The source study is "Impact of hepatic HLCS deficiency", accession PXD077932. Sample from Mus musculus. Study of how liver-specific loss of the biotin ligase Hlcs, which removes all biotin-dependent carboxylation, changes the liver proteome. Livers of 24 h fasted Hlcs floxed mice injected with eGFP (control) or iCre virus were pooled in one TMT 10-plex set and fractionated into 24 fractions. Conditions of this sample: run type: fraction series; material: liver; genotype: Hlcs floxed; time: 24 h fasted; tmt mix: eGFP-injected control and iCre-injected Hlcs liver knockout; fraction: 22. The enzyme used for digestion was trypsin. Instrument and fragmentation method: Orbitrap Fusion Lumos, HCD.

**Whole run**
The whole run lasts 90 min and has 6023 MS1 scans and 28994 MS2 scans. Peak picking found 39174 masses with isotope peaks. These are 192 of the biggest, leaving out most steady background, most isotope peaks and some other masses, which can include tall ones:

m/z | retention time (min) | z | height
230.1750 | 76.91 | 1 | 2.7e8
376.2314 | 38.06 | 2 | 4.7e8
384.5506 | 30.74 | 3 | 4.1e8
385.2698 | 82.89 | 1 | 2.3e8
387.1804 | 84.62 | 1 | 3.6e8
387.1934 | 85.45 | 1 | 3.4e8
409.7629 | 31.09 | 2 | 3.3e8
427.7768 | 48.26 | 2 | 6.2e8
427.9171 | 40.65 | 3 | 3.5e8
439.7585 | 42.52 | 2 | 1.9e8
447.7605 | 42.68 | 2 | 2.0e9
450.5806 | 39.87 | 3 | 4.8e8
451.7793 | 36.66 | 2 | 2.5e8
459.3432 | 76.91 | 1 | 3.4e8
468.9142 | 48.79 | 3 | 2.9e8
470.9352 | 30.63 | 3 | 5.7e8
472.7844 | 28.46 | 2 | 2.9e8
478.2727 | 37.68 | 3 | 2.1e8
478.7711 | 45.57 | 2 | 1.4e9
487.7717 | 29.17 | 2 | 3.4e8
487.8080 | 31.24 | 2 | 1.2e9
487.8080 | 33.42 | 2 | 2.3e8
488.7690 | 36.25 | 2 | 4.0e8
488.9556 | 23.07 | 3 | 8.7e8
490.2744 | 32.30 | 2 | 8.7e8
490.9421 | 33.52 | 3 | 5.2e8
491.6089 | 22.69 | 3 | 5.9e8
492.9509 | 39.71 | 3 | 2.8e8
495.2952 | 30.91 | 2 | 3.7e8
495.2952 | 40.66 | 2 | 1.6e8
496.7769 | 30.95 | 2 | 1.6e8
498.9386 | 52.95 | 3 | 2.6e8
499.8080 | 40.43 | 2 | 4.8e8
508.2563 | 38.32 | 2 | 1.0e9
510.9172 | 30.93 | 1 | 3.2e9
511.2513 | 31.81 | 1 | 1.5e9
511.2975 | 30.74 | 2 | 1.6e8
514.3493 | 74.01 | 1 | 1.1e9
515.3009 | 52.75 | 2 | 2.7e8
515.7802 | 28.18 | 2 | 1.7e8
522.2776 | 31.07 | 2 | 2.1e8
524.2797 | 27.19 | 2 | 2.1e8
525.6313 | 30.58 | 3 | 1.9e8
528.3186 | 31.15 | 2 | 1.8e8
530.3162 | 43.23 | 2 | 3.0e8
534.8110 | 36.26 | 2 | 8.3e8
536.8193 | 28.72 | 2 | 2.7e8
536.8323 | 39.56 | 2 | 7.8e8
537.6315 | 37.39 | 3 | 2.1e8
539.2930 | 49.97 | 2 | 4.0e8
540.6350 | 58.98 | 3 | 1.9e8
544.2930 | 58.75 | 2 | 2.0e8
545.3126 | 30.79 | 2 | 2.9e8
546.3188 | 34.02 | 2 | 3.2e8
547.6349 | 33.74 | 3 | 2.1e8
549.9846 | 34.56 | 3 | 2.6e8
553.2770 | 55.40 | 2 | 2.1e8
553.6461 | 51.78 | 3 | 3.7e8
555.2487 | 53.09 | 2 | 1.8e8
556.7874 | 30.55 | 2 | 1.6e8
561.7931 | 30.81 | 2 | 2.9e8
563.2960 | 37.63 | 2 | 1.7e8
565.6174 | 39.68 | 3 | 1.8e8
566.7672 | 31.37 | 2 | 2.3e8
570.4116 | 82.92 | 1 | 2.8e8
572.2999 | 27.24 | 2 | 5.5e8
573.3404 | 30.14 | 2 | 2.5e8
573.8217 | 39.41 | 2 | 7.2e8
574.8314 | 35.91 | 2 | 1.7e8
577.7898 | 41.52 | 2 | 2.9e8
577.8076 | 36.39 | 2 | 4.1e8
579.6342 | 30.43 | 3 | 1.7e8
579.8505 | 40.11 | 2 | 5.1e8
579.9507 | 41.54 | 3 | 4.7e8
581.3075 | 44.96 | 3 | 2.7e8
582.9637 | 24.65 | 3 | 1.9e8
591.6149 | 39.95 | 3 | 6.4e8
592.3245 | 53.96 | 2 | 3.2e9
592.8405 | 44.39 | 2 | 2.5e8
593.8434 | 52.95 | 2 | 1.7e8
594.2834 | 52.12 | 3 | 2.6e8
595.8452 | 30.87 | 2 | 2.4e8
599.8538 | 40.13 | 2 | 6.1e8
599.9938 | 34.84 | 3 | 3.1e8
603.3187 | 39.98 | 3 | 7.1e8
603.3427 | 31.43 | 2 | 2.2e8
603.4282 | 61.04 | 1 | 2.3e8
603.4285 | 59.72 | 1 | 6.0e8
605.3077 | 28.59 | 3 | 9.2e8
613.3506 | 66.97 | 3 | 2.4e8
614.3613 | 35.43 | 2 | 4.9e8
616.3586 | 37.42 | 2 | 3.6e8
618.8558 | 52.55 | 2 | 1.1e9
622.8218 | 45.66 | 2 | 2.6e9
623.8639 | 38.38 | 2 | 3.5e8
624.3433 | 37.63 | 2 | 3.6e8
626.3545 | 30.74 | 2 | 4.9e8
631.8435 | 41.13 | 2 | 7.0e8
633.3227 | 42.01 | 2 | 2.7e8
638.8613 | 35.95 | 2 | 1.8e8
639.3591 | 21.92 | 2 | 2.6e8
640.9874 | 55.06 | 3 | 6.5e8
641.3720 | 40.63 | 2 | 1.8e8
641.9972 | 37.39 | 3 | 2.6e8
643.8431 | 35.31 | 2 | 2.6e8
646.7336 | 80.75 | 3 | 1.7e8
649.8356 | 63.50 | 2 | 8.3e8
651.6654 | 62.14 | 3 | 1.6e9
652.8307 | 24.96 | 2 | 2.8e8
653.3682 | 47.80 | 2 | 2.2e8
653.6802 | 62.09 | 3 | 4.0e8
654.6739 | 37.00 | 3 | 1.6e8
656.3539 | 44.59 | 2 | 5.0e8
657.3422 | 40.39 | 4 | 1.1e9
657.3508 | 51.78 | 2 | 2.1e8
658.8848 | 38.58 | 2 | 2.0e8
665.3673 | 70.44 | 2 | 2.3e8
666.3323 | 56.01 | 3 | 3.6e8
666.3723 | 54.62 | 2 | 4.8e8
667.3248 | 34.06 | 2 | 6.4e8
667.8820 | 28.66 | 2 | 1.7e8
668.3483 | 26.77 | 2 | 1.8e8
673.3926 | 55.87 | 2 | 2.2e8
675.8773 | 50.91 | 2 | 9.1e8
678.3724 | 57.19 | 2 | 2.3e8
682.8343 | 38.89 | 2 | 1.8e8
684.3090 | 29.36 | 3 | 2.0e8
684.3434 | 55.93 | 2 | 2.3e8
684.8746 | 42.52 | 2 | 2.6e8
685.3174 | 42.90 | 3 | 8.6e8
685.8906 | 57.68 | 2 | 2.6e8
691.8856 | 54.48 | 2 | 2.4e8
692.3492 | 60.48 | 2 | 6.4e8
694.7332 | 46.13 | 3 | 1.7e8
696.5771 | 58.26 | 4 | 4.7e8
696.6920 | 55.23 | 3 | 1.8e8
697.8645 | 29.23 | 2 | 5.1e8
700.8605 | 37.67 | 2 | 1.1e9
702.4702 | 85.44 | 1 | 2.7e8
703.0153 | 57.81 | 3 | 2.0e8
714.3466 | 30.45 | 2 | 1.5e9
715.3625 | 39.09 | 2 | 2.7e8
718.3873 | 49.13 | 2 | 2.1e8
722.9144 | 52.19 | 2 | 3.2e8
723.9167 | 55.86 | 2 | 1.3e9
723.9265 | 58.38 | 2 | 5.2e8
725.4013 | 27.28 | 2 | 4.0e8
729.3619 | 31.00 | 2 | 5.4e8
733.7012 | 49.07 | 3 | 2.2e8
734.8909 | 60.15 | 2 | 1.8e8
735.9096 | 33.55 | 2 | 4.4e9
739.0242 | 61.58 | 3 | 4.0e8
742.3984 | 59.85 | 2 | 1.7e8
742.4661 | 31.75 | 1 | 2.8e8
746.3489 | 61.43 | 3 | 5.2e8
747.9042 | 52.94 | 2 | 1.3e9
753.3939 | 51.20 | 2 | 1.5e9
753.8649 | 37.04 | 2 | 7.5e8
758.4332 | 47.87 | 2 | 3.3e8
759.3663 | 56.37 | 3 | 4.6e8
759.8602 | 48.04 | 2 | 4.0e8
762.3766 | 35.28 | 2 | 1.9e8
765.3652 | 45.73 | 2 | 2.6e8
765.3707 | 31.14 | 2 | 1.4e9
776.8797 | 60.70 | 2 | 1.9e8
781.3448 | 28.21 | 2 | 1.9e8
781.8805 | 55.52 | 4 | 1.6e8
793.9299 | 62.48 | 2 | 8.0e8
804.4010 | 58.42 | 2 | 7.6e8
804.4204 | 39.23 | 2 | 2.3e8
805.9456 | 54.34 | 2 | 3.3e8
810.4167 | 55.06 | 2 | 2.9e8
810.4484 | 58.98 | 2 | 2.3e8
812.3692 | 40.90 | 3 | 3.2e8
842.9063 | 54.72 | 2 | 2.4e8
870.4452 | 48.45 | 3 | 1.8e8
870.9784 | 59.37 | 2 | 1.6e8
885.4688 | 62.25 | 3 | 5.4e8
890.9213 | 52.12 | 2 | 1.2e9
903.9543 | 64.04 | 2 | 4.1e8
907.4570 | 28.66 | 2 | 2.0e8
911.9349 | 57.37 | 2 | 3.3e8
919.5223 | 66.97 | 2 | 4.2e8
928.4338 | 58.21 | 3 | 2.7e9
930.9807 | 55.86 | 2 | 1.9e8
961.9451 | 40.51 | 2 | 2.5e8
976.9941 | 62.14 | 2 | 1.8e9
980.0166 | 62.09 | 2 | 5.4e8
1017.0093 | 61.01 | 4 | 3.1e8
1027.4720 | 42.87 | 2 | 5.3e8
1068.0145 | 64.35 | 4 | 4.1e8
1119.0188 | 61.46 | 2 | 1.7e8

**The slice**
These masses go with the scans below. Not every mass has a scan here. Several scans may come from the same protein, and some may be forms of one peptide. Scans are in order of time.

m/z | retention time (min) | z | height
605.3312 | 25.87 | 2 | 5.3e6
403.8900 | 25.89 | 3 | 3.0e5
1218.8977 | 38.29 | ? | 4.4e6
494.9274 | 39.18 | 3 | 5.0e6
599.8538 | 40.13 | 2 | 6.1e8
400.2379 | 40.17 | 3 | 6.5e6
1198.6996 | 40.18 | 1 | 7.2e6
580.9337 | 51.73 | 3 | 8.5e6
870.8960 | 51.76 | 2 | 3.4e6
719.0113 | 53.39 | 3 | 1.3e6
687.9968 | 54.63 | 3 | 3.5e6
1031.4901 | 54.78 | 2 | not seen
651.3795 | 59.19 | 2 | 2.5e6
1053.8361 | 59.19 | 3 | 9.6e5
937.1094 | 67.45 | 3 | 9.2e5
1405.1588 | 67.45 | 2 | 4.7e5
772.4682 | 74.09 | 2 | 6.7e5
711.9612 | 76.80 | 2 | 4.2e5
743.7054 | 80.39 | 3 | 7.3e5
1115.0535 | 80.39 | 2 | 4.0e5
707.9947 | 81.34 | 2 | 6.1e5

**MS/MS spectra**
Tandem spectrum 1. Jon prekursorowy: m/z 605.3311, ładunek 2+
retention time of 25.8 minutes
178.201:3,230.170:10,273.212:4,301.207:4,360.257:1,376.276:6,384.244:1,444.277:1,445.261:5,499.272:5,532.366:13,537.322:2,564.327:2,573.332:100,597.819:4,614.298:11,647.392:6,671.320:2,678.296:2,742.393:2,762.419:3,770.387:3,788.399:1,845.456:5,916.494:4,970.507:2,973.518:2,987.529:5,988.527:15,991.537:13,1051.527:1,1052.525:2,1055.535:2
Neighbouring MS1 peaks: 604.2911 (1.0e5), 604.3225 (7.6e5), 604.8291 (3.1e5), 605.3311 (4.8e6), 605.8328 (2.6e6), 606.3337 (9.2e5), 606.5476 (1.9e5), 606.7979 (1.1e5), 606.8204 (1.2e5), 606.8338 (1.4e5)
Call: (+229.16)-AM(+15.99)DDGVK(+229.16) (0.99)
From: Sorting nexin-9 (Snx9, Q91VH2)
Peak labels: 573.332 p-CH4SO++ | 532.366 y(3) | 614.298 b(4)-CH4SO | 230.170 cleaved tag | 647.392 y(4) | 376.276 y(1) | 845.456 y(6)-CH4SO | 499.272 b(3)-CH4SO | 273.212 a(1) | 301.207 b(1) | 770.387 b(6)-CH4SO | 762.419 y(5) | 671.320 b(5)-CH4SO | 678.296 b(4) | 384.244 b(2)-CH4SO

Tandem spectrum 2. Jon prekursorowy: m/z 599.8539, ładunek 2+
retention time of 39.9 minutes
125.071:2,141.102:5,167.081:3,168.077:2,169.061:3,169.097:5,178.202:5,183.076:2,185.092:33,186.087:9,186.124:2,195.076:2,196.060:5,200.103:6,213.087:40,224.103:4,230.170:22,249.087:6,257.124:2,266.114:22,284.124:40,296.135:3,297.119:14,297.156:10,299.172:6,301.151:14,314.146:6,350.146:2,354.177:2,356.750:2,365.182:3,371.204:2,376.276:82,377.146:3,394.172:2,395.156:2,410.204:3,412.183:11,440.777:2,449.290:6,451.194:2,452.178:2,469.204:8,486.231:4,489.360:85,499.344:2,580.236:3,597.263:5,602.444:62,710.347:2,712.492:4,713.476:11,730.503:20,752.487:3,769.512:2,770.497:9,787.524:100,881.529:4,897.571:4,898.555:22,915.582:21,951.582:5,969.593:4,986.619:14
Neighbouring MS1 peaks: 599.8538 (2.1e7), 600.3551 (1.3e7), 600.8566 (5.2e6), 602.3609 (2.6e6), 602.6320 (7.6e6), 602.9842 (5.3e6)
Call: DPAQGQLLK(+229.16) (0.99)
From: Glycerol-3-phosphate dehydrogenase [NAD(+)], cytoplasmic (Gpd1, P13707)
Peak labels: 787.524 y(5) | 489.360 y(2) | 376.276 y(1) | 602.444 y(3) | 213.087 b(2) | 284.124 b(3) | 185.092 a(2) | 266.114 b(3)-H2O | 898.555 y(6)-NH3 | 230.170 cleaved tag | 915.582 y(6) | 730.503 y(4) | 986.619 y(7) | 713.476 y(4)-NH3 | 412.183 b(4) | 297.156 internal PAQ | 186.087 internal QG | 770.497 y(5)-NH3 | 469.204 b(5) | 314.146 internal QGQ | 200.103 internal AQ | 299.172 internal GQL | 169.097 internal PA | 597.263 b(6) | 141.102 internal PA-CO | 969.593 y(7)-NH3 | 712.492 y(4)-H2O | 580.236 b(6)-NH3 | 394.172 b(4)-H2O | 195.076 b(2)-H2O | 354.177 internal PAQG | 257.124 internal AQG | 395.156 b(4)-NH3 | 710.347 b(7) | 452.178 b(5)-NH3 | 451.194 b(5)-H2O

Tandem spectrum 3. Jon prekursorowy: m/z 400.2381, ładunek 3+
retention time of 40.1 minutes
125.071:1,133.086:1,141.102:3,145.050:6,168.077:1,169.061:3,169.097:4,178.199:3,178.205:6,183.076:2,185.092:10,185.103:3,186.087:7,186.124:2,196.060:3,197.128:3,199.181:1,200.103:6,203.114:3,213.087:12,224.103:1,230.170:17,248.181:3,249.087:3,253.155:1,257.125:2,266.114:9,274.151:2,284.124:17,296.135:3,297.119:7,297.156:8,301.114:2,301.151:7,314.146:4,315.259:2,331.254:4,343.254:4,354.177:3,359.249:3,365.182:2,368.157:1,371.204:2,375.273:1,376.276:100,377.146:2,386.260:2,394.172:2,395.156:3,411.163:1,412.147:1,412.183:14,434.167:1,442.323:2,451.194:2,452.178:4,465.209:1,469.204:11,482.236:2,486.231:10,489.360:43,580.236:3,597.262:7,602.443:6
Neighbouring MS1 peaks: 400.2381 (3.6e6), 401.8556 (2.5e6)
The same neutral mass as scan 2, in a different charge state and at about the same time. Recurring here: that scan's b(2), b(3), b(4), b(5), b(6), y(1), y(2) and y(3).
Call: DPAQGQLLK(+229.16) (0.99)
From: Glycerol-3-phosphate dehydrogenase [NAD(+)], cytoplasmic (Gpd1, P13707)
Peak labels: 376.276 y(1) | 489.360 y(2) | 230.170 cleaved tag | 284.124 b(3) | 412.183 b(4) | 213.087 b(2) | 469.204 b(5) | 185.092 a(2) | 266.114 b(3)-H2O | 297.156 internal PAQ | 186.087 internal QG | 597.262 b(6) | 602.443 y(3) | 200.103 internal AQ | 169.097 internal PA | 452.178 b(5)-NH3 | 314.146 internal QGQ | 359.249 y(1)-NH3 | 141.102 internal PA-CO | 354.177 internal PAQG | 580.236 b(6)-NH3 | 395.156 b(4)-NH3 | 394.172 b(4)-H2O | 482.236 internal PAQGQ | 257.125 internal AQG | 451.194 b(5)-H2O

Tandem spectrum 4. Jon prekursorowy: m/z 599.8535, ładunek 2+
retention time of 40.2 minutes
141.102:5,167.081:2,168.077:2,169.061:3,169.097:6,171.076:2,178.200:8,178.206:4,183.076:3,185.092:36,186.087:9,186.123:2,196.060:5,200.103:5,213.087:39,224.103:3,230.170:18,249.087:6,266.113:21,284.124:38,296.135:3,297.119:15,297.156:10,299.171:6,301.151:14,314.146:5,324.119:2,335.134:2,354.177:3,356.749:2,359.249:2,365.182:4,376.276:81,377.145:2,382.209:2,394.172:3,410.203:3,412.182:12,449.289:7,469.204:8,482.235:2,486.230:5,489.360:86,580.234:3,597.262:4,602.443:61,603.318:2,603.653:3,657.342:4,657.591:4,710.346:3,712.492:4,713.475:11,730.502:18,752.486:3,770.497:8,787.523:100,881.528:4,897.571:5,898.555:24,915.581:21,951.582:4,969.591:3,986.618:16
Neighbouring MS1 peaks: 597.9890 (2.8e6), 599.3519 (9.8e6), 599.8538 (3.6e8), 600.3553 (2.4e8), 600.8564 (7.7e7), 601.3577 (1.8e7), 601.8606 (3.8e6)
Same neutral mass as scan 3, in a different charge state and at about the same time. Shared peaks include that scan's b(2), b(3), b(4), b(5), b(6), y(1), y(2) and y(3).
Call: DPAQGQLLK(+229.16) (0.99)
From: Glycerol-3-phosphate dehydrogenase [NAD(+)], cytoplasmic (Gpd1, P13707)
Peak labels: 787.523 y(5) | 489.360 y(2) | 376.276 y(1) | 602.443 y(3) | 213.087 b(2) | 284.124 b(3) | 185.092 a(2) | 898.555 y(6)-NH3 | 915.581 y(6) | 266.113 b(3)-H2O | 230.170 cleaved tag | 730.502 y(4) | 986.618 y(7) | 412.182 b(4) | 713.475 y(4)-NH3 | 297.156 internal PAQ | 186.087 internal QG | 469.204 b(5) | 770.497 y(5)-NH3 | 169.097 internal PA | 299.171 internal GQL | 314.146 internal QGQ | 141.102 internal PA-CO | 200.103 internal AQ | 712.492 y(4)-H2O | 597.262 b(6) | 969.591 y(7)-NH3 | 394.172 b(4)-H2O | 354.177 internal PAQG | 710.346 b(7) | 580.234 b(6)-NH3 | 359.249 y(1)-NH3 | 482.235 internal PAQGQ

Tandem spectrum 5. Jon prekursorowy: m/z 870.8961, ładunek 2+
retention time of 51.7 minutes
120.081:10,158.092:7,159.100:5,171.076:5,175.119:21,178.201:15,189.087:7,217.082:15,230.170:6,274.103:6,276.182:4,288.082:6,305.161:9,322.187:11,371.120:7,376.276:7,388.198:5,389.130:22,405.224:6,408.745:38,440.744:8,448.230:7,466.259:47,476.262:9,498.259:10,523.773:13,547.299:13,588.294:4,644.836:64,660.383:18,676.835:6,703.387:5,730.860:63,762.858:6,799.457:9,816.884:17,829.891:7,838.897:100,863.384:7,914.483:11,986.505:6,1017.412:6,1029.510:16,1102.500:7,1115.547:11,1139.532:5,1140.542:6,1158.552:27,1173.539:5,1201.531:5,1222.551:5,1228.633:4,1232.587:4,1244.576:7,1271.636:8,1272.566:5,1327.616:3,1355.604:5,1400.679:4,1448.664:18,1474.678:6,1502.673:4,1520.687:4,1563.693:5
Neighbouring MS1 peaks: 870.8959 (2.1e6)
Call: TDGDIEDDRLAAM(+15.99)FR (0.99)
From: Acetyl-CoA carboxylase 1 (Acaca, Q5SWU9)
Peak labels: 838.897 p-CH4SO++ | 644.836 y(11)-CH4SO++ | 730.860 y(13)-CH4SO++ | 466.259 y(8)-CH4SO++ | 408.745 y(7)-CH4SO++ | 389.130 b(4) | 175.119 y(1) | 660.383 y(6)-CH4SO | 217.082 b(2) | 547.299 y(5)-CH4SO | 322.187 y(2) | 120.081 immonium F | 498.259 y(8)++ | 476.262 y(4)-CH4SO | 305.161 y(2)-NH3 | 440.744 y(7)++ | 158.092 y(1)-NH3 | 189.087 a(2) | 371.120 b(4)-H2O | 1244.576 a(12) | 762.858 y(13)++ | 676.835 y(11)++ | 1017.412 b(9) | 274.103 b(3) | 405.224 y(3)-CH4SO | 288.082 internal DGD | 1201.531 b(11) | 1173.539 a(11) | 1272.566 b(12) | 1222.551 y(10)-NH3 | 1355.604 b(13)-CH4SO | 1502.673 b(14)-CH4SO

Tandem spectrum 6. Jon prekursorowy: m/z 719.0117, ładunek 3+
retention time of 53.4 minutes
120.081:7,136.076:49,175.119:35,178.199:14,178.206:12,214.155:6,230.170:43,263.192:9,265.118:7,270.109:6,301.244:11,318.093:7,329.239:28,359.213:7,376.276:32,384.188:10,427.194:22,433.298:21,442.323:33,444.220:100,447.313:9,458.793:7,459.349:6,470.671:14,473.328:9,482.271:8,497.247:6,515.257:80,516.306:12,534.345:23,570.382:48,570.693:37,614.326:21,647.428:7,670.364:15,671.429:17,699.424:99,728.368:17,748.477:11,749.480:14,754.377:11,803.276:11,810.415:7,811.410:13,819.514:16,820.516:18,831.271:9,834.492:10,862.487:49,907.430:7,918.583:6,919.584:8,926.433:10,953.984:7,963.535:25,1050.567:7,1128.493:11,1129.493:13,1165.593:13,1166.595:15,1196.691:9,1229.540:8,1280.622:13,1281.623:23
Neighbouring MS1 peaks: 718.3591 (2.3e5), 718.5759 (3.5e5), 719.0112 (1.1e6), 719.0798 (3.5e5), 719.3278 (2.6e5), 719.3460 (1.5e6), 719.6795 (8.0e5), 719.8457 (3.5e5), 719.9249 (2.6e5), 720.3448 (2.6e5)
Call: (+229.16)-VLQEYTSDDM(+15.99)NVAPGDR (0.99)
From: Brefeldin A-inhibited guanine nucleotide-exchange protein 2 (Arfgef2, A2A5R2)
Peak labels: 444.220 y(4) | 699.424 b(4) | 515.257 y(5) | 862.487 b(5) | 136.076 immonium Y | 570.382 b(3) | 230.170 cleaved tag | 175.119 y(1) | 442.323 b(2) | 329.239 b(1) | 963.535 b(6) | 427.194 y(4)-NH3 | 614.326 y(6) | 671.429 a(4) | 728.368 y(7) | 1166.595 b(8) 13C | 1280.622 b(9) | 1165.593 b(8) | 811.410 y(8)-CH4SO | 1129.493 y(11)-CH4SO 13C | 301.244 a(1) | 1128.493 y(11)-CH4SO | 926.433 y(9)-CH4SO | 834.492 a(5) | 1229.540 y(12)-CH4SO | 318.093 internal SDD | 265.118 internal YT | 1050.567 b(7) | 497.247 y(5)-H2O | 270.109 internal PGD

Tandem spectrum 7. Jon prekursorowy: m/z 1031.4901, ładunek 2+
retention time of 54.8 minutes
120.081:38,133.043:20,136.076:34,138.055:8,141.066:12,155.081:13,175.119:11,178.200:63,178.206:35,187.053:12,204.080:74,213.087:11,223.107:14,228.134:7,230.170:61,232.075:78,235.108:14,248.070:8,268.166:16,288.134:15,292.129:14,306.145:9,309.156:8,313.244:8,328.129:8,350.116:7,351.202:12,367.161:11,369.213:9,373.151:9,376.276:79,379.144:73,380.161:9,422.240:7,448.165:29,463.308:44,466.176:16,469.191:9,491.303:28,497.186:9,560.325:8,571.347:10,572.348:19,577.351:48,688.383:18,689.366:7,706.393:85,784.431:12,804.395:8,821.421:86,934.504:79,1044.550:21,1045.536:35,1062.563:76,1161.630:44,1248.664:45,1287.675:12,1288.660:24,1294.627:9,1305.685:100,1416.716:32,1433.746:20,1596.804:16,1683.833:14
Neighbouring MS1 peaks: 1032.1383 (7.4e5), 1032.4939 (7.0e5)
Call: C(+57.02)AFSYQGSVQLDENSK(+229.16) (0.99)
From: Cytochrome P450 4A14 (Cyp4a14, O35728)
Peak labels: 1305.685 y(10) | 821.421 y(5) | 706.393 y(4) | 376.276 y(1) | 934.504 y(6) | 232.075 b(2) | 1062.563 y(7) | 204.080 a(2) | 379.144 b(3) | 230.170 cleaved tag | 577.351 y(3) | 1248.664 y(9) | 463.308 y(2) | 1161.630 y(8) | 120.081 immonium F | 1045.536 y(7)-NH3 | 136.076 immonium Y | 1416.716 y(11)-NH3 | 448.165 b(4)-H2O | 1288.660 y(10)-NH3 | 1044.550 y(7)-H2O | 1433.746 y(11) | 133.043 a(1) | 688.383 y(4)-H2O | 466.176 b(4) | 1596.804 y(12) | 288.134 internal AFS-H2O | 1683.833 y(13) | 292.129 internal YQ | 235.108 internal FS | 1287.675 y(10)-H2O | 306.145 internal AFS | 560.325 y(3)-NH3 | 804.395 y(5)-NH3 | 689.366 y(4)-NH3 | 228.134 internal VQ

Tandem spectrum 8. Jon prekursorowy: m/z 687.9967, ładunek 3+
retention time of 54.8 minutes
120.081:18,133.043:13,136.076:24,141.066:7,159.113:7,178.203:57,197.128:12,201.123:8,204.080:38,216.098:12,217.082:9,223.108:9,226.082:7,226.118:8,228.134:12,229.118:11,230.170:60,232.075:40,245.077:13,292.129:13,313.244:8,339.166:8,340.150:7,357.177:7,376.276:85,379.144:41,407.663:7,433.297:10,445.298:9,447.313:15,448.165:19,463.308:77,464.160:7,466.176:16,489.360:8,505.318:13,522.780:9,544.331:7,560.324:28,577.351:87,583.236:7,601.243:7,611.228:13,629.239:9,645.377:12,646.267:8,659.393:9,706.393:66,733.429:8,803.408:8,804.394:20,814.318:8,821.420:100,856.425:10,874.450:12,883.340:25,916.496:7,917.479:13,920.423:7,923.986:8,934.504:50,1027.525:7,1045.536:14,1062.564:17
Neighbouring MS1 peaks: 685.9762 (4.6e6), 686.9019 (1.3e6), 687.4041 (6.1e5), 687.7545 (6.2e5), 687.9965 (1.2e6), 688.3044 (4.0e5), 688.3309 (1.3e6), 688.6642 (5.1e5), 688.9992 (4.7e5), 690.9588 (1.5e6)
The same neutral mass as scan 7, in a different charge state and at about the same time. Shared peaks include scan 7's b(4), y(1), y(2), y(3), y(4), y(5), y(6) and y(7).
Call: C(+57.02)AFSYQGSVQLDENSK(+229.16) (0.99)
From: Cytochrome P450 4A14 (Cyp4a14, O35728)
Peak labels: 821.420 y(5) | 577.351 y(3) | 376.276 y(1) | 463.308 y(2) | 706.393 y(4) | 230.170 cleaved tag | 934.504 y(6) | 379.144 b(3) | 232.075 b(2) | 204.080 a(2) | 560.324 y(3)-NH3 | 883.340 b(8)-H2O | 136.076 immonium Y | 804.394 y(5)-NH3 | 448.165 b(4)-H2O | 120.081 immonium F | 1062.564 y(7) | 466.176 b(4) | 1045.536 y(7)-NH3 | 917.479 y(6)-NH3 | 245.077 internal DE | 611.228 b(5)-H2O | 292.129 internal YQ | 133.043 a(1) | 228.134 internal VQ | 229.118 internal LD | 629.239 b(5) | 445.298 y(2)-H2O | 522.780 y(7)-H2O++ | 217.082 internal DE-CO | 201.123 internal LD-CO | 814.318 b(7) | 803.408 y(5)-H2O | 357.177 internal QLD | 601.243 a(5) | 916.496 y(6)-H2O

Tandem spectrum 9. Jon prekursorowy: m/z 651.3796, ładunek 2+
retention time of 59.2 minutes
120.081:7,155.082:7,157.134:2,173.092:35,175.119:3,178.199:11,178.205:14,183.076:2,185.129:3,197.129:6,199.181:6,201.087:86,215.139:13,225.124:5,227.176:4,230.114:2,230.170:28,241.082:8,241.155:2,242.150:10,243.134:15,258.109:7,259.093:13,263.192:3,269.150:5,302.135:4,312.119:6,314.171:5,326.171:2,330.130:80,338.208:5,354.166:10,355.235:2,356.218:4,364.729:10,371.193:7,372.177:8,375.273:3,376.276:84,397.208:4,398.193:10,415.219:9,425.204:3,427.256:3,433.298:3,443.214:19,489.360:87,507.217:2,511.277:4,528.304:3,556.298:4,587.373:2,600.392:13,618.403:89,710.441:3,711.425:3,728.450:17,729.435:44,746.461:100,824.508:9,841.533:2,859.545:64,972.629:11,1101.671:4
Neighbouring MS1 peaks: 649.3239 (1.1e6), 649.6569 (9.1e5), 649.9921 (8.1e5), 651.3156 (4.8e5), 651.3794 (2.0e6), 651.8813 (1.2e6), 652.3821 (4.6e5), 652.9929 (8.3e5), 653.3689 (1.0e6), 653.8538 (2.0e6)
Call: AEELLQELK(+229.16) (0.99)
From: Liprin-beta-2 (Ppfibp2, O35711)
Peak labels: 746.461 y(4) | 618.403 y(3) | 489.360 y(2) | 201.087 b(2) | 376.276 y(1) | 330.130 b(3) | 859.545 y(5) | 729.435 y(4)-NH3 | 173.092 a(2) | 230.170 cleaved tag | 443.214 b(4) | 728.450 y(4)-H2O | 243.134 internal EL | 600.392 y(3)-H2O | 259.093 internal EE | 215.139 internal EL-CO | 972.629 y(6) | 242.150 internal LQ | 364.729 y(4)-H2O++ | 354.166 internal EEL-H2O | 415.219 a(4) | 372.177 internal EEL | 241.082 internal EE-H2O | 258.109 internal QE | 371.193 internal LQE | 312.119 b(3)-H2O | 199.181 internal LL-CO | 338.208 internal ELL-H2O | 225.124 internal EL-H2O | 556.298 b(5) | 302.135 a(3) | 1101.671 y(7) | 227.176 internal LL | 356.218 internal ELL | 528.304 a(5) | 425.204 b(4)-H2O | 183.076 b(2)-H2O | 355.235 internal LLQ | 230.114 internal QE-CO | 841.533 y(5)-H2O

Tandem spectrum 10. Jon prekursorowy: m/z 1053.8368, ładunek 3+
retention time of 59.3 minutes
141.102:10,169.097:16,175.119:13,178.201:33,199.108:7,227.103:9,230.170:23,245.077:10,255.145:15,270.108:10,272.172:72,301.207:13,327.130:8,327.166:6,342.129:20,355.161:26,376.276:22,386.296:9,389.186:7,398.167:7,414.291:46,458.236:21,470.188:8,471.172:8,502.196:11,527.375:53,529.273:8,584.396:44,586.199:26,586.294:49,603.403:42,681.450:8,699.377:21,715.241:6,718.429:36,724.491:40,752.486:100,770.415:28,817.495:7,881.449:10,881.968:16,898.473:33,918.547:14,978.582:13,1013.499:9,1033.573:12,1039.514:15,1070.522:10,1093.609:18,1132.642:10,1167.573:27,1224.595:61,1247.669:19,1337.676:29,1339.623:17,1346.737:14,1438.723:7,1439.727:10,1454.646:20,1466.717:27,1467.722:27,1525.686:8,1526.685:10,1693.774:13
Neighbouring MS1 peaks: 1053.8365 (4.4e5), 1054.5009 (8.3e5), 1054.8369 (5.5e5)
Call: (+229.16)-ALLGPAPEDEDEPAADDGPGDQALGAGEPR (0.99)
From: KIF-binding protein (Kifbp, Q6ZPU9)
Peak labels: 752.486 b(6) | 272.172 y(2) | 1224.595 y(13) | 527.375 b(3) | 586.294 y(6) | 414.291 b(2) | 584.396 b(4) | 724.491 a(6) | 898.473 y(9) | 1337.676 b(11) | 770.415 y(8) | 1167.573 y(12) | 1467.722 b(12) 13C | 1466.717 b(12) | 586.199 internal PEDED | 355.161 internal PAAD | 230.170 cleaved tag | 458.236 y(4) | 699.377 y(7) | 1454.646 y(15) | 342.129 internal PED | 1093.609 b(9) | 1339.623 y(14) | 169.097 internal PA | 255.145 y(2)-NH3 | 978.582 b(8) | 301.207 b(1) | 175.119 y(1) | 1693.774 y(18) | 1439.727 a(12) 13C | 881.449 y(9)-NH3 | 1526.685 y(16) 13C | 1070.522 y(11) | 245.077 internal ED | 270.108 internal DGP | 141.102 internal PA-CO | 1013.499 y(10) | 227.103 internal PE | 386.296 a(2) | 470.188 internal PAADD | 1525.686 y(16) | 681.450 b(5) | 529.273 y(5) | 471.172 internal PEDE | 327.130 internal DGPG | 1438.723 a(12) | 398.167 internal PGDQ | 199.108 internal PE-CO | 715.241 internal PEDEDE

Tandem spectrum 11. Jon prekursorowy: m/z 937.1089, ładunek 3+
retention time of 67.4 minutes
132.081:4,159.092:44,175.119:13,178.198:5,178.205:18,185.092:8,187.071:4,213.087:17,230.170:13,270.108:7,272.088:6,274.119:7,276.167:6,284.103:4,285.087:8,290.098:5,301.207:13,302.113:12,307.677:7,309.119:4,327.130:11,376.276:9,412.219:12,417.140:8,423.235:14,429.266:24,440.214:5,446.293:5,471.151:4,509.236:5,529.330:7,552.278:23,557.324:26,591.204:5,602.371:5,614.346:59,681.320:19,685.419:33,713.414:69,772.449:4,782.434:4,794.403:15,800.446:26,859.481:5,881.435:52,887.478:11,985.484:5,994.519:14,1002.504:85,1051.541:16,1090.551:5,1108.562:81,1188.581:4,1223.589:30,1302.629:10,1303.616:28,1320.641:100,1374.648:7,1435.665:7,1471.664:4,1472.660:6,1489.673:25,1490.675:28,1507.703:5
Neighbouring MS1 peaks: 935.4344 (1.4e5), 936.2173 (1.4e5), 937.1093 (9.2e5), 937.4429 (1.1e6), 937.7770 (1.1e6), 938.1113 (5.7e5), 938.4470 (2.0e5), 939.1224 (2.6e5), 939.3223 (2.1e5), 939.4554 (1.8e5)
Call: (+229.16)-AQQGVSSDWDADPDGGLSLEEFTR (0.99)
From: Mitochondrial adenyl nucleotide antiporter SLC25A23 (Slc25a23, Q6GQS1)
Peak labels: 1320.641 y(12) | 1002.504 b(8) | 1108.562 y(10) | 713.414 b(5) | 614.346 b(4) | 881.435 y(7) | 159.092 immonium W | 685.419 a(5) | 1223.589 y(11) | 1303.616 b(10) | 1490.675 b(12) 13C | 557.324 b(3) | 800.446 b(6) | 1489.673 b(12) | 429.266 b(2) | 552.278 y(4) | 681.320 y(5) | 213.087 internal DP | 1051.541 y(9) | 794.403 y(6) | 423.235 y(3) | 994.519 y(8) | 175.119 y(1) | 230.170 cleaved tag | 301.207 b(1) | 302.113 internal DW | 887.478 b(7) | 327.130 internal PDGG | 1302.629 y(12)-H2O | 185.092 internal DP-CO | 417.140 internal DWD | 529.330 a(3) | 270.108 internal PDG | 1374.648 b(11) | 1435.665 y(13) | 274.119 internal DW-CO | 276.167 y(2) | 272.088 internal SSD-H2O | 1472.660 b(12)-NH3 | 859.481 a(7) | 290.098 internal SSD | 985.484 b(8)-NH3 | 1090.551 y(10)-H2O | 440.214 internal PDGGL | 1188.581 b(9) | 772.449 a(6) | 187.071 internal DA | 782.434 b(6)-H2O | 1471.664 b(12)-H2O

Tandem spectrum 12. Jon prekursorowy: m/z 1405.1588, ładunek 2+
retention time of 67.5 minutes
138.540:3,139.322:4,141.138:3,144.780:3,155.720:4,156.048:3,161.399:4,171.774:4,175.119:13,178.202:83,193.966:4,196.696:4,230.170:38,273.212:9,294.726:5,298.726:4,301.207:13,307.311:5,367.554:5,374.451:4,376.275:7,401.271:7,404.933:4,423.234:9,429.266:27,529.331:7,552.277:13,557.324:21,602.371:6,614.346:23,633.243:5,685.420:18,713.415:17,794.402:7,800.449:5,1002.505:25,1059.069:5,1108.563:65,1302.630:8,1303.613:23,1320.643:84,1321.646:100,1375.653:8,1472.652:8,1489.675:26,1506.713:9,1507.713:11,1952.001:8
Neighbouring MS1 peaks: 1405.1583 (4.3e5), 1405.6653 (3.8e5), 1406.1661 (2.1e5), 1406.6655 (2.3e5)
Same neutral mass as scan 11, in a different charge state and at about the same time. The peaks in common include that scan's b(10), b(12), y(1), y(3), y(4), y(6), y(10) and y(12).
Call: (+229.16)-AQQGVSSDWDADPDGGLSLEEFTR (0.99)
From: Mitochondrial adenyl nucleotide antiporter SLC25A23 (Slc25a23, Q6GQS1)
Peak labels: 1321.646 y(12) 13C | 1320.643 y(12) | 1108.563 y(10) | 230.170 cleaved tag | 429.266 b(2) | 1489.675 b(12) | 1002.505 b(8) | 1303.613 b(10) | 614.346 b(4) | 557.324 b(3) | 685.420 a(5) | 713.415 b(5) | 552.277 y(4) | 301.207 b(1) | 175.119 y(1) | 1507.713 y(14) 13C | 1506.713 y(14) | 273.212 a(1) | 423.234 y(3) | 1302.630 y(12)-H2O | 1472.652 b(12)-NH3 | 401.271 a(2) | 794.402 y(6) | 529.331 a(3) | 800.449 b(6)

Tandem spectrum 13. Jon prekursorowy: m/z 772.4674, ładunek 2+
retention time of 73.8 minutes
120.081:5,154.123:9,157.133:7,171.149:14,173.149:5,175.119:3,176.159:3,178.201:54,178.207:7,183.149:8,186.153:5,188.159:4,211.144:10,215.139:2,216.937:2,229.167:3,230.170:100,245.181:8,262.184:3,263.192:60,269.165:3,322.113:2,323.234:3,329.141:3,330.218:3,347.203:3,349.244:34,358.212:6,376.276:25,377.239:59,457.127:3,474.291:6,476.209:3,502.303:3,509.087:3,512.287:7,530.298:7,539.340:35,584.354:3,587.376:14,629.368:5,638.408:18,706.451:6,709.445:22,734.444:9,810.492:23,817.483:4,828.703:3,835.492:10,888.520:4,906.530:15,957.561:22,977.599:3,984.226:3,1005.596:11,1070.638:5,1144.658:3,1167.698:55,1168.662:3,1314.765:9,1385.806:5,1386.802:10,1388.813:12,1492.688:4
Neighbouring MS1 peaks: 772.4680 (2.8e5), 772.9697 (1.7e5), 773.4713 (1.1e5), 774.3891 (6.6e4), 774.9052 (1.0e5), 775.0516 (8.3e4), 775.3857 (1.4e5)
Call: (+229.16)-FPLFTAVYK(+229.16) (0.99)
From: Glycerol-3-phosphate dehydrogenase [NAD(+)], cytoplasmic (Gpd1, P13707)
Peak labels: 230.170 cleaved tag | 377.239 b(1) | 1167.698 y(8) | 539.340 y(2) | 349.244 a(1) | 376.276 y(1) | 810.492 y(5) | 709.445 y(4) | 957.561 y(6) | 638.408 y(3) | 906.530 b(6) | 587.376 b(3) | 1005.596 b(7) | 835.492 b(5) | 211.144 internal PL | 734.444 b(4) | 183.149 internal PL-CO | 530.298 internal PLFTA | 358.212 internal PLF | 474.291 b(2) | 706.451 a(4) | 120.081 immonium F | 1070.638 y(7) | 629.368 internal PLFTAV | 888.520 b(6)-H2O | 817.483 b(5)-H2O | 1168.662 b(8) | 584.354 y(8)++ | 977.599 a(7)

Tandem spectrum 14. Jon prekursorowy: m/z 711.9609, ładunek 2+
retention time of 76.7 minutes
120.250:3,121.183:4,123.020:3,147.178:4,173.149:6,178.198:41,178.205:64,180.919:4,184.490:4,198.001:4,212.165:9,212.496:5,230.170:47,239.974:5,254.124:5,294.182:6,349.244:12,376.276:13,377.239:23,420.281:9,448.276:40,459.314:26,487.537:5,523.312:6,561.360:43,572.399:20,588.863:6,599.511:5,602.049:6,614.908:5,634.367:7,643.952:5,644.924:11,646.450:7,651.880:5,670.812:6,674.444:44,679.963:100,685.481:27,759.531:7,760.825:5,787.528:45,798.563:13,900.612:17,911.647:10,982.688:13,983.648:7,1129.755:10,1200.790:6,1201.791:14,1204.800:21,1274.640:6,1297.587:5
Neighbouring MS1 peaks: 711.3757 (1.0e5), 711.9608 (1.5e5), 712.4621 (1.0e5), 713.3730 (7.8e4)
Call: (+229.16)-FALLLLM(+15.99)K(+229.16) (0.99)
From: Cytochrome P450, family 2, subfamily c, polypeptide 68 (Cyp2c68, K7N6C2)
Peak labels: 679.963 p-CH4SO++ | 230.170 cleaved tag | 787.528 b(5) | 674.444 b(4) | 561.360 b(3) | 448.276 b(2) | 685.481 y(4)-CH4SO | 459.314 y(2)-CH4SO | 377.239 b(1) | 572.399 y(3)-CH4SO | 900.612 b(6) | 376.276 y(1) | 798.563 y(5)-CH4SO | 982.688 y(7)-CH4SO | 349.244 a(1) | 911.647 y(6)-CH4SO | 420.281 a(2) | 983.648 b(7)-CH4SO | 759.531 a(5) | 646.450 a(4) | 523.312 y(2)

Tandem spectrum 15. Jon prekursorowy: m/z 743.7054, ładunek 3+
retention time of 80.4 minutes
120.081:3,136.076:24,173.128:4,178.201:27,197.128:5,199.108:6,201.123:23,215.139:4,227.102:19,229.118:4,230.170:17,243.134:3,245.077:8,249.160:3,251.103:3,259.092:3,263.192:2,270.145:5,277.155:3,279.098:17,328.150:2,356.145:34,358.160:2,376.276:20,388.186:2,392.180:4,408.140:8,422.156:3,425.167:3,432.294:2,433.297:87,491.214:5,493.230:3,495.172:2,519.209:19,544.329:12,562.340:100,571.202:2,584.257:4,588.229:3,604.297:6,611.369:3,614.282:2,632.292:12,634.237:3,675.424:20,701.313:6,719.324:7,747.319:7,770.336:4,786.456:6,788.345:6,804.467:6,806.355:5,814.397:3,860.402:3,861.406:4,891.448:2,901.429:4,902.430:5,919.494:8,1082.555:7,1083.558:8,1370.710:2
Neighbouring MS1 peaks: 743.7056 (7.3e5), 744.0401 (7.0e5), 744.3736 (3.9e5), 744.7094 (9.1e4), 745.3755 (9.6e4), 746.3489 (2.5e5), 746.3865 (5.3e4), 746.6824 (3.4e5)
Call: DLPEEYLSSIYDEIEGK(+229.16) (0.99)
From: Brefeldin A-inhibited guanine nucleotide-exchange protein 2 (Arfgef2, A2A5R2)
Peak labels: 562.340 y(3) | 433.297 y(2) | 356.145 internal PEE | 136.076 immonium Y | 201.123 a(2) | 675.424 y(4) | 376.276 y(1) | 227.102 internal PE | 519.209 internal PEEY | 230.170 cleaved tag | 279.098 internal YD | 632.292 internal PEEYL | 544.329 y(3)-H2O | 919.494 y(6) | 245.077 internal DE | 408.140 internal YDE | 1083.558 y(7) 13C | 719.324 a(6) | 747.319 b(6) | 1082.555 y(7) | 199.108 internal PE-CO | 804.467 y(5) | 786.456 y(5)-H2O | 215.139 internal EI-CO | 229.118 b(2) | 392.180 internal IYD | 584.257 b(5) | 259.092 internal EE | 249.160 internal YL-CO | 243.134 internal EI | 251.103 internal YD-CO | 422.156 internal EEY | 277.155 internal YL | 493.230 internal EYLS | 860.402 b(7) | 358.160 internal DEI

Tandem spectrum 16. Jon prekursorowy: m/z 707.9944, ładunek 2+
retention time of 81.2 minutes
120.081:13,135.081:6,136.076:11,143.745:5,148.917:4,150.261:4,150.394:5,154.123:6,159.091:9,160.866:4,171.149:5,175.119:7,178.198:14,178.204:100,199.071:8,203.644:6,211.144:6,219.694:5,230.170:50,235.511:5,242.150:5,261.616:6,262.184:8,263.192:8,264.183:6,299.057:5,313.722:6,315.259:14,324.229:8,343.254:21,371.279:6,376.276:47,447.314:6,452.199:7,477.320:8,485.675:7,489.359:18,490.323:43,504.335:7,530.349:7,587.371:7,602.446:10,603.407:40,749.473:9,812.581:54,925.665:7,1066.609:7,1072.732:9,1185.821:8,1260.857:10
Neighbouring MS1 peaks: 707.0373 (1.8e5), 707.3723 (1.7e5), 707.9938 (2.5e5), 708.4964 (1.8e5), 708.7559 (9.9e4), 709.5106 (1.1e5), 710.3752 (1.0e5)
Call: (+229.16)-LFLPLILK(+229.16) (0.98)
From: Glucoside xylosyltransferase 1 (Gxylt1, Q3UHH8)
Peak labels: 812.581 y(5) | 230.170 cleaved tag | 376.276 y(1) | 490.323 b(2) | 603.407 b(3) | 343.254 b(1) | 489.359 y(2) | 315.259 a(1) | 120.081 immonium F | 602.446 y(3) | 1072.732 y(7) | 324.229 internal LPL | 925.665 y(6) | 211.144 internal LP

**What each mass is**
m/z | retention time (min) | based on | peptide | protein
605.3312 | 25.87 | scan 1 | (+229.16)-AM(+15.99)DDGVK(+229.16) | Snx9
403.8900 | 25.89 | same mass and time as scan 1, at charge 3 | (+229.16)-AM(+15.99)DDGVK(+229.16) | Snx9
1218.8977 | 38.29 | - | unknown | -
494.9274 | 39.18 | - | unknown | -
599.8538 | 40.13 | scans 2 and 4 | DPAQGQLLK(+229.16) | Gpd1
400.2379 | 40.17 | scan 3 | DPAQGQLLK(+229.16) | Gpd1
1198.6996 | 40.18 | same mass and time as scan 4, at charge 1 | DPAQGQLLK(+229.16) | Gpd1
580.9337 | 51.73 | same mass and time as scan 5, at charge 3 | TDGDIEDDRLAAM(+15.99)FR | Acaca
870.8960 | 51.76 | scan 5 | TDGDIEDDRLAAM(+15.99)FR | Acaca
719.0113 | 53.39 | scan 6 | (+229.16)-VLQEYTSDDM(+15.99)NVAPGDR | Arfgef2
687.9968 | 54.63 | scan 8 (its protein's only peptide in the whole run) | C(+57.02)AFSYQGSVQLDENSK(+229.16) | Cyp4a14 (rests on one peptide)
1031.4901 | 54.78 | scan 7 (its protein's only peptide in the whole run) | C(+57.02)AFSYQGSVQLDENSK(+229.16) | Cyp4a14 (rests on one peptide)
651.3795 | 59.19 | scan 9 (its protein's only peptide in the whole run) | AEELLQELK(+229.16) | Ppfibp2 (rests on one peptide)
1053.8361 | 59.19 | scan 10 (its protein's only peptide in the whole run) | (+229.16)-ALLGPAPEDEDEPAADDGPGDQALGAGEPR | Kifbp (rests on one peptide)
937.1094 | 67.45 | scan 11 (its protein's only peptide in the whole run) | (+229.16)-AQQGVSSDWDADPDGGLSLEEFTR | Slc25a23 (rests on one peptide)
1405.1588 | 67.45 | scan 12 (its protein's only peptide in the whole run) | (+229.16)-AQQGVSSDWDADPDGGLSLEEFTR | Slc25a23 (rests on one peptide)
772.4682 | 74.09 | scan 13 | (+229.16)-FPLFTAVYK(+229.16) | Gpd1
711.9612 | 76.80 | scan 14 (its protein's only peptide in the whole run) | (+229.16)-FALLLLM(+15.99)K(+229.16) | Cyp2c68 (rests on one peptide)
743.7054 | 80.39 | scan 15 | DLPEEYLSSIYDEIEGK(+229.16) | Arfgef2
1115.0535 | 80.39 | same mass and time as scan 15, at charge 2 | DLPEEYLSSIYDEIEGK(+229.16) | Arfgef2
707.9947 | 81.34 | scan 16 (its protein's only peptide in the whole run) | (+229.16)-LFLPLILK(+229.16) | Gxylt1 (rests on one peptide)

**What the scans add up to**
- Scans 2, 3, 4 and 13: 2 peptides of Glycerol-3-phosphate dehydrogenase [NAD(+)], cytoplasmic (Gpd1, P13707). These scans cover residues 170-178 and 319-327 of its 349 residues.
- Scans 6 and 15: 2 peptides of Brefeldin A-inhibited guanine nucleotide-exchange protein 2 (Arfgef2, A2A5R2). These scans cover residues 816-832 and 1314-1330 of its 1792 residues.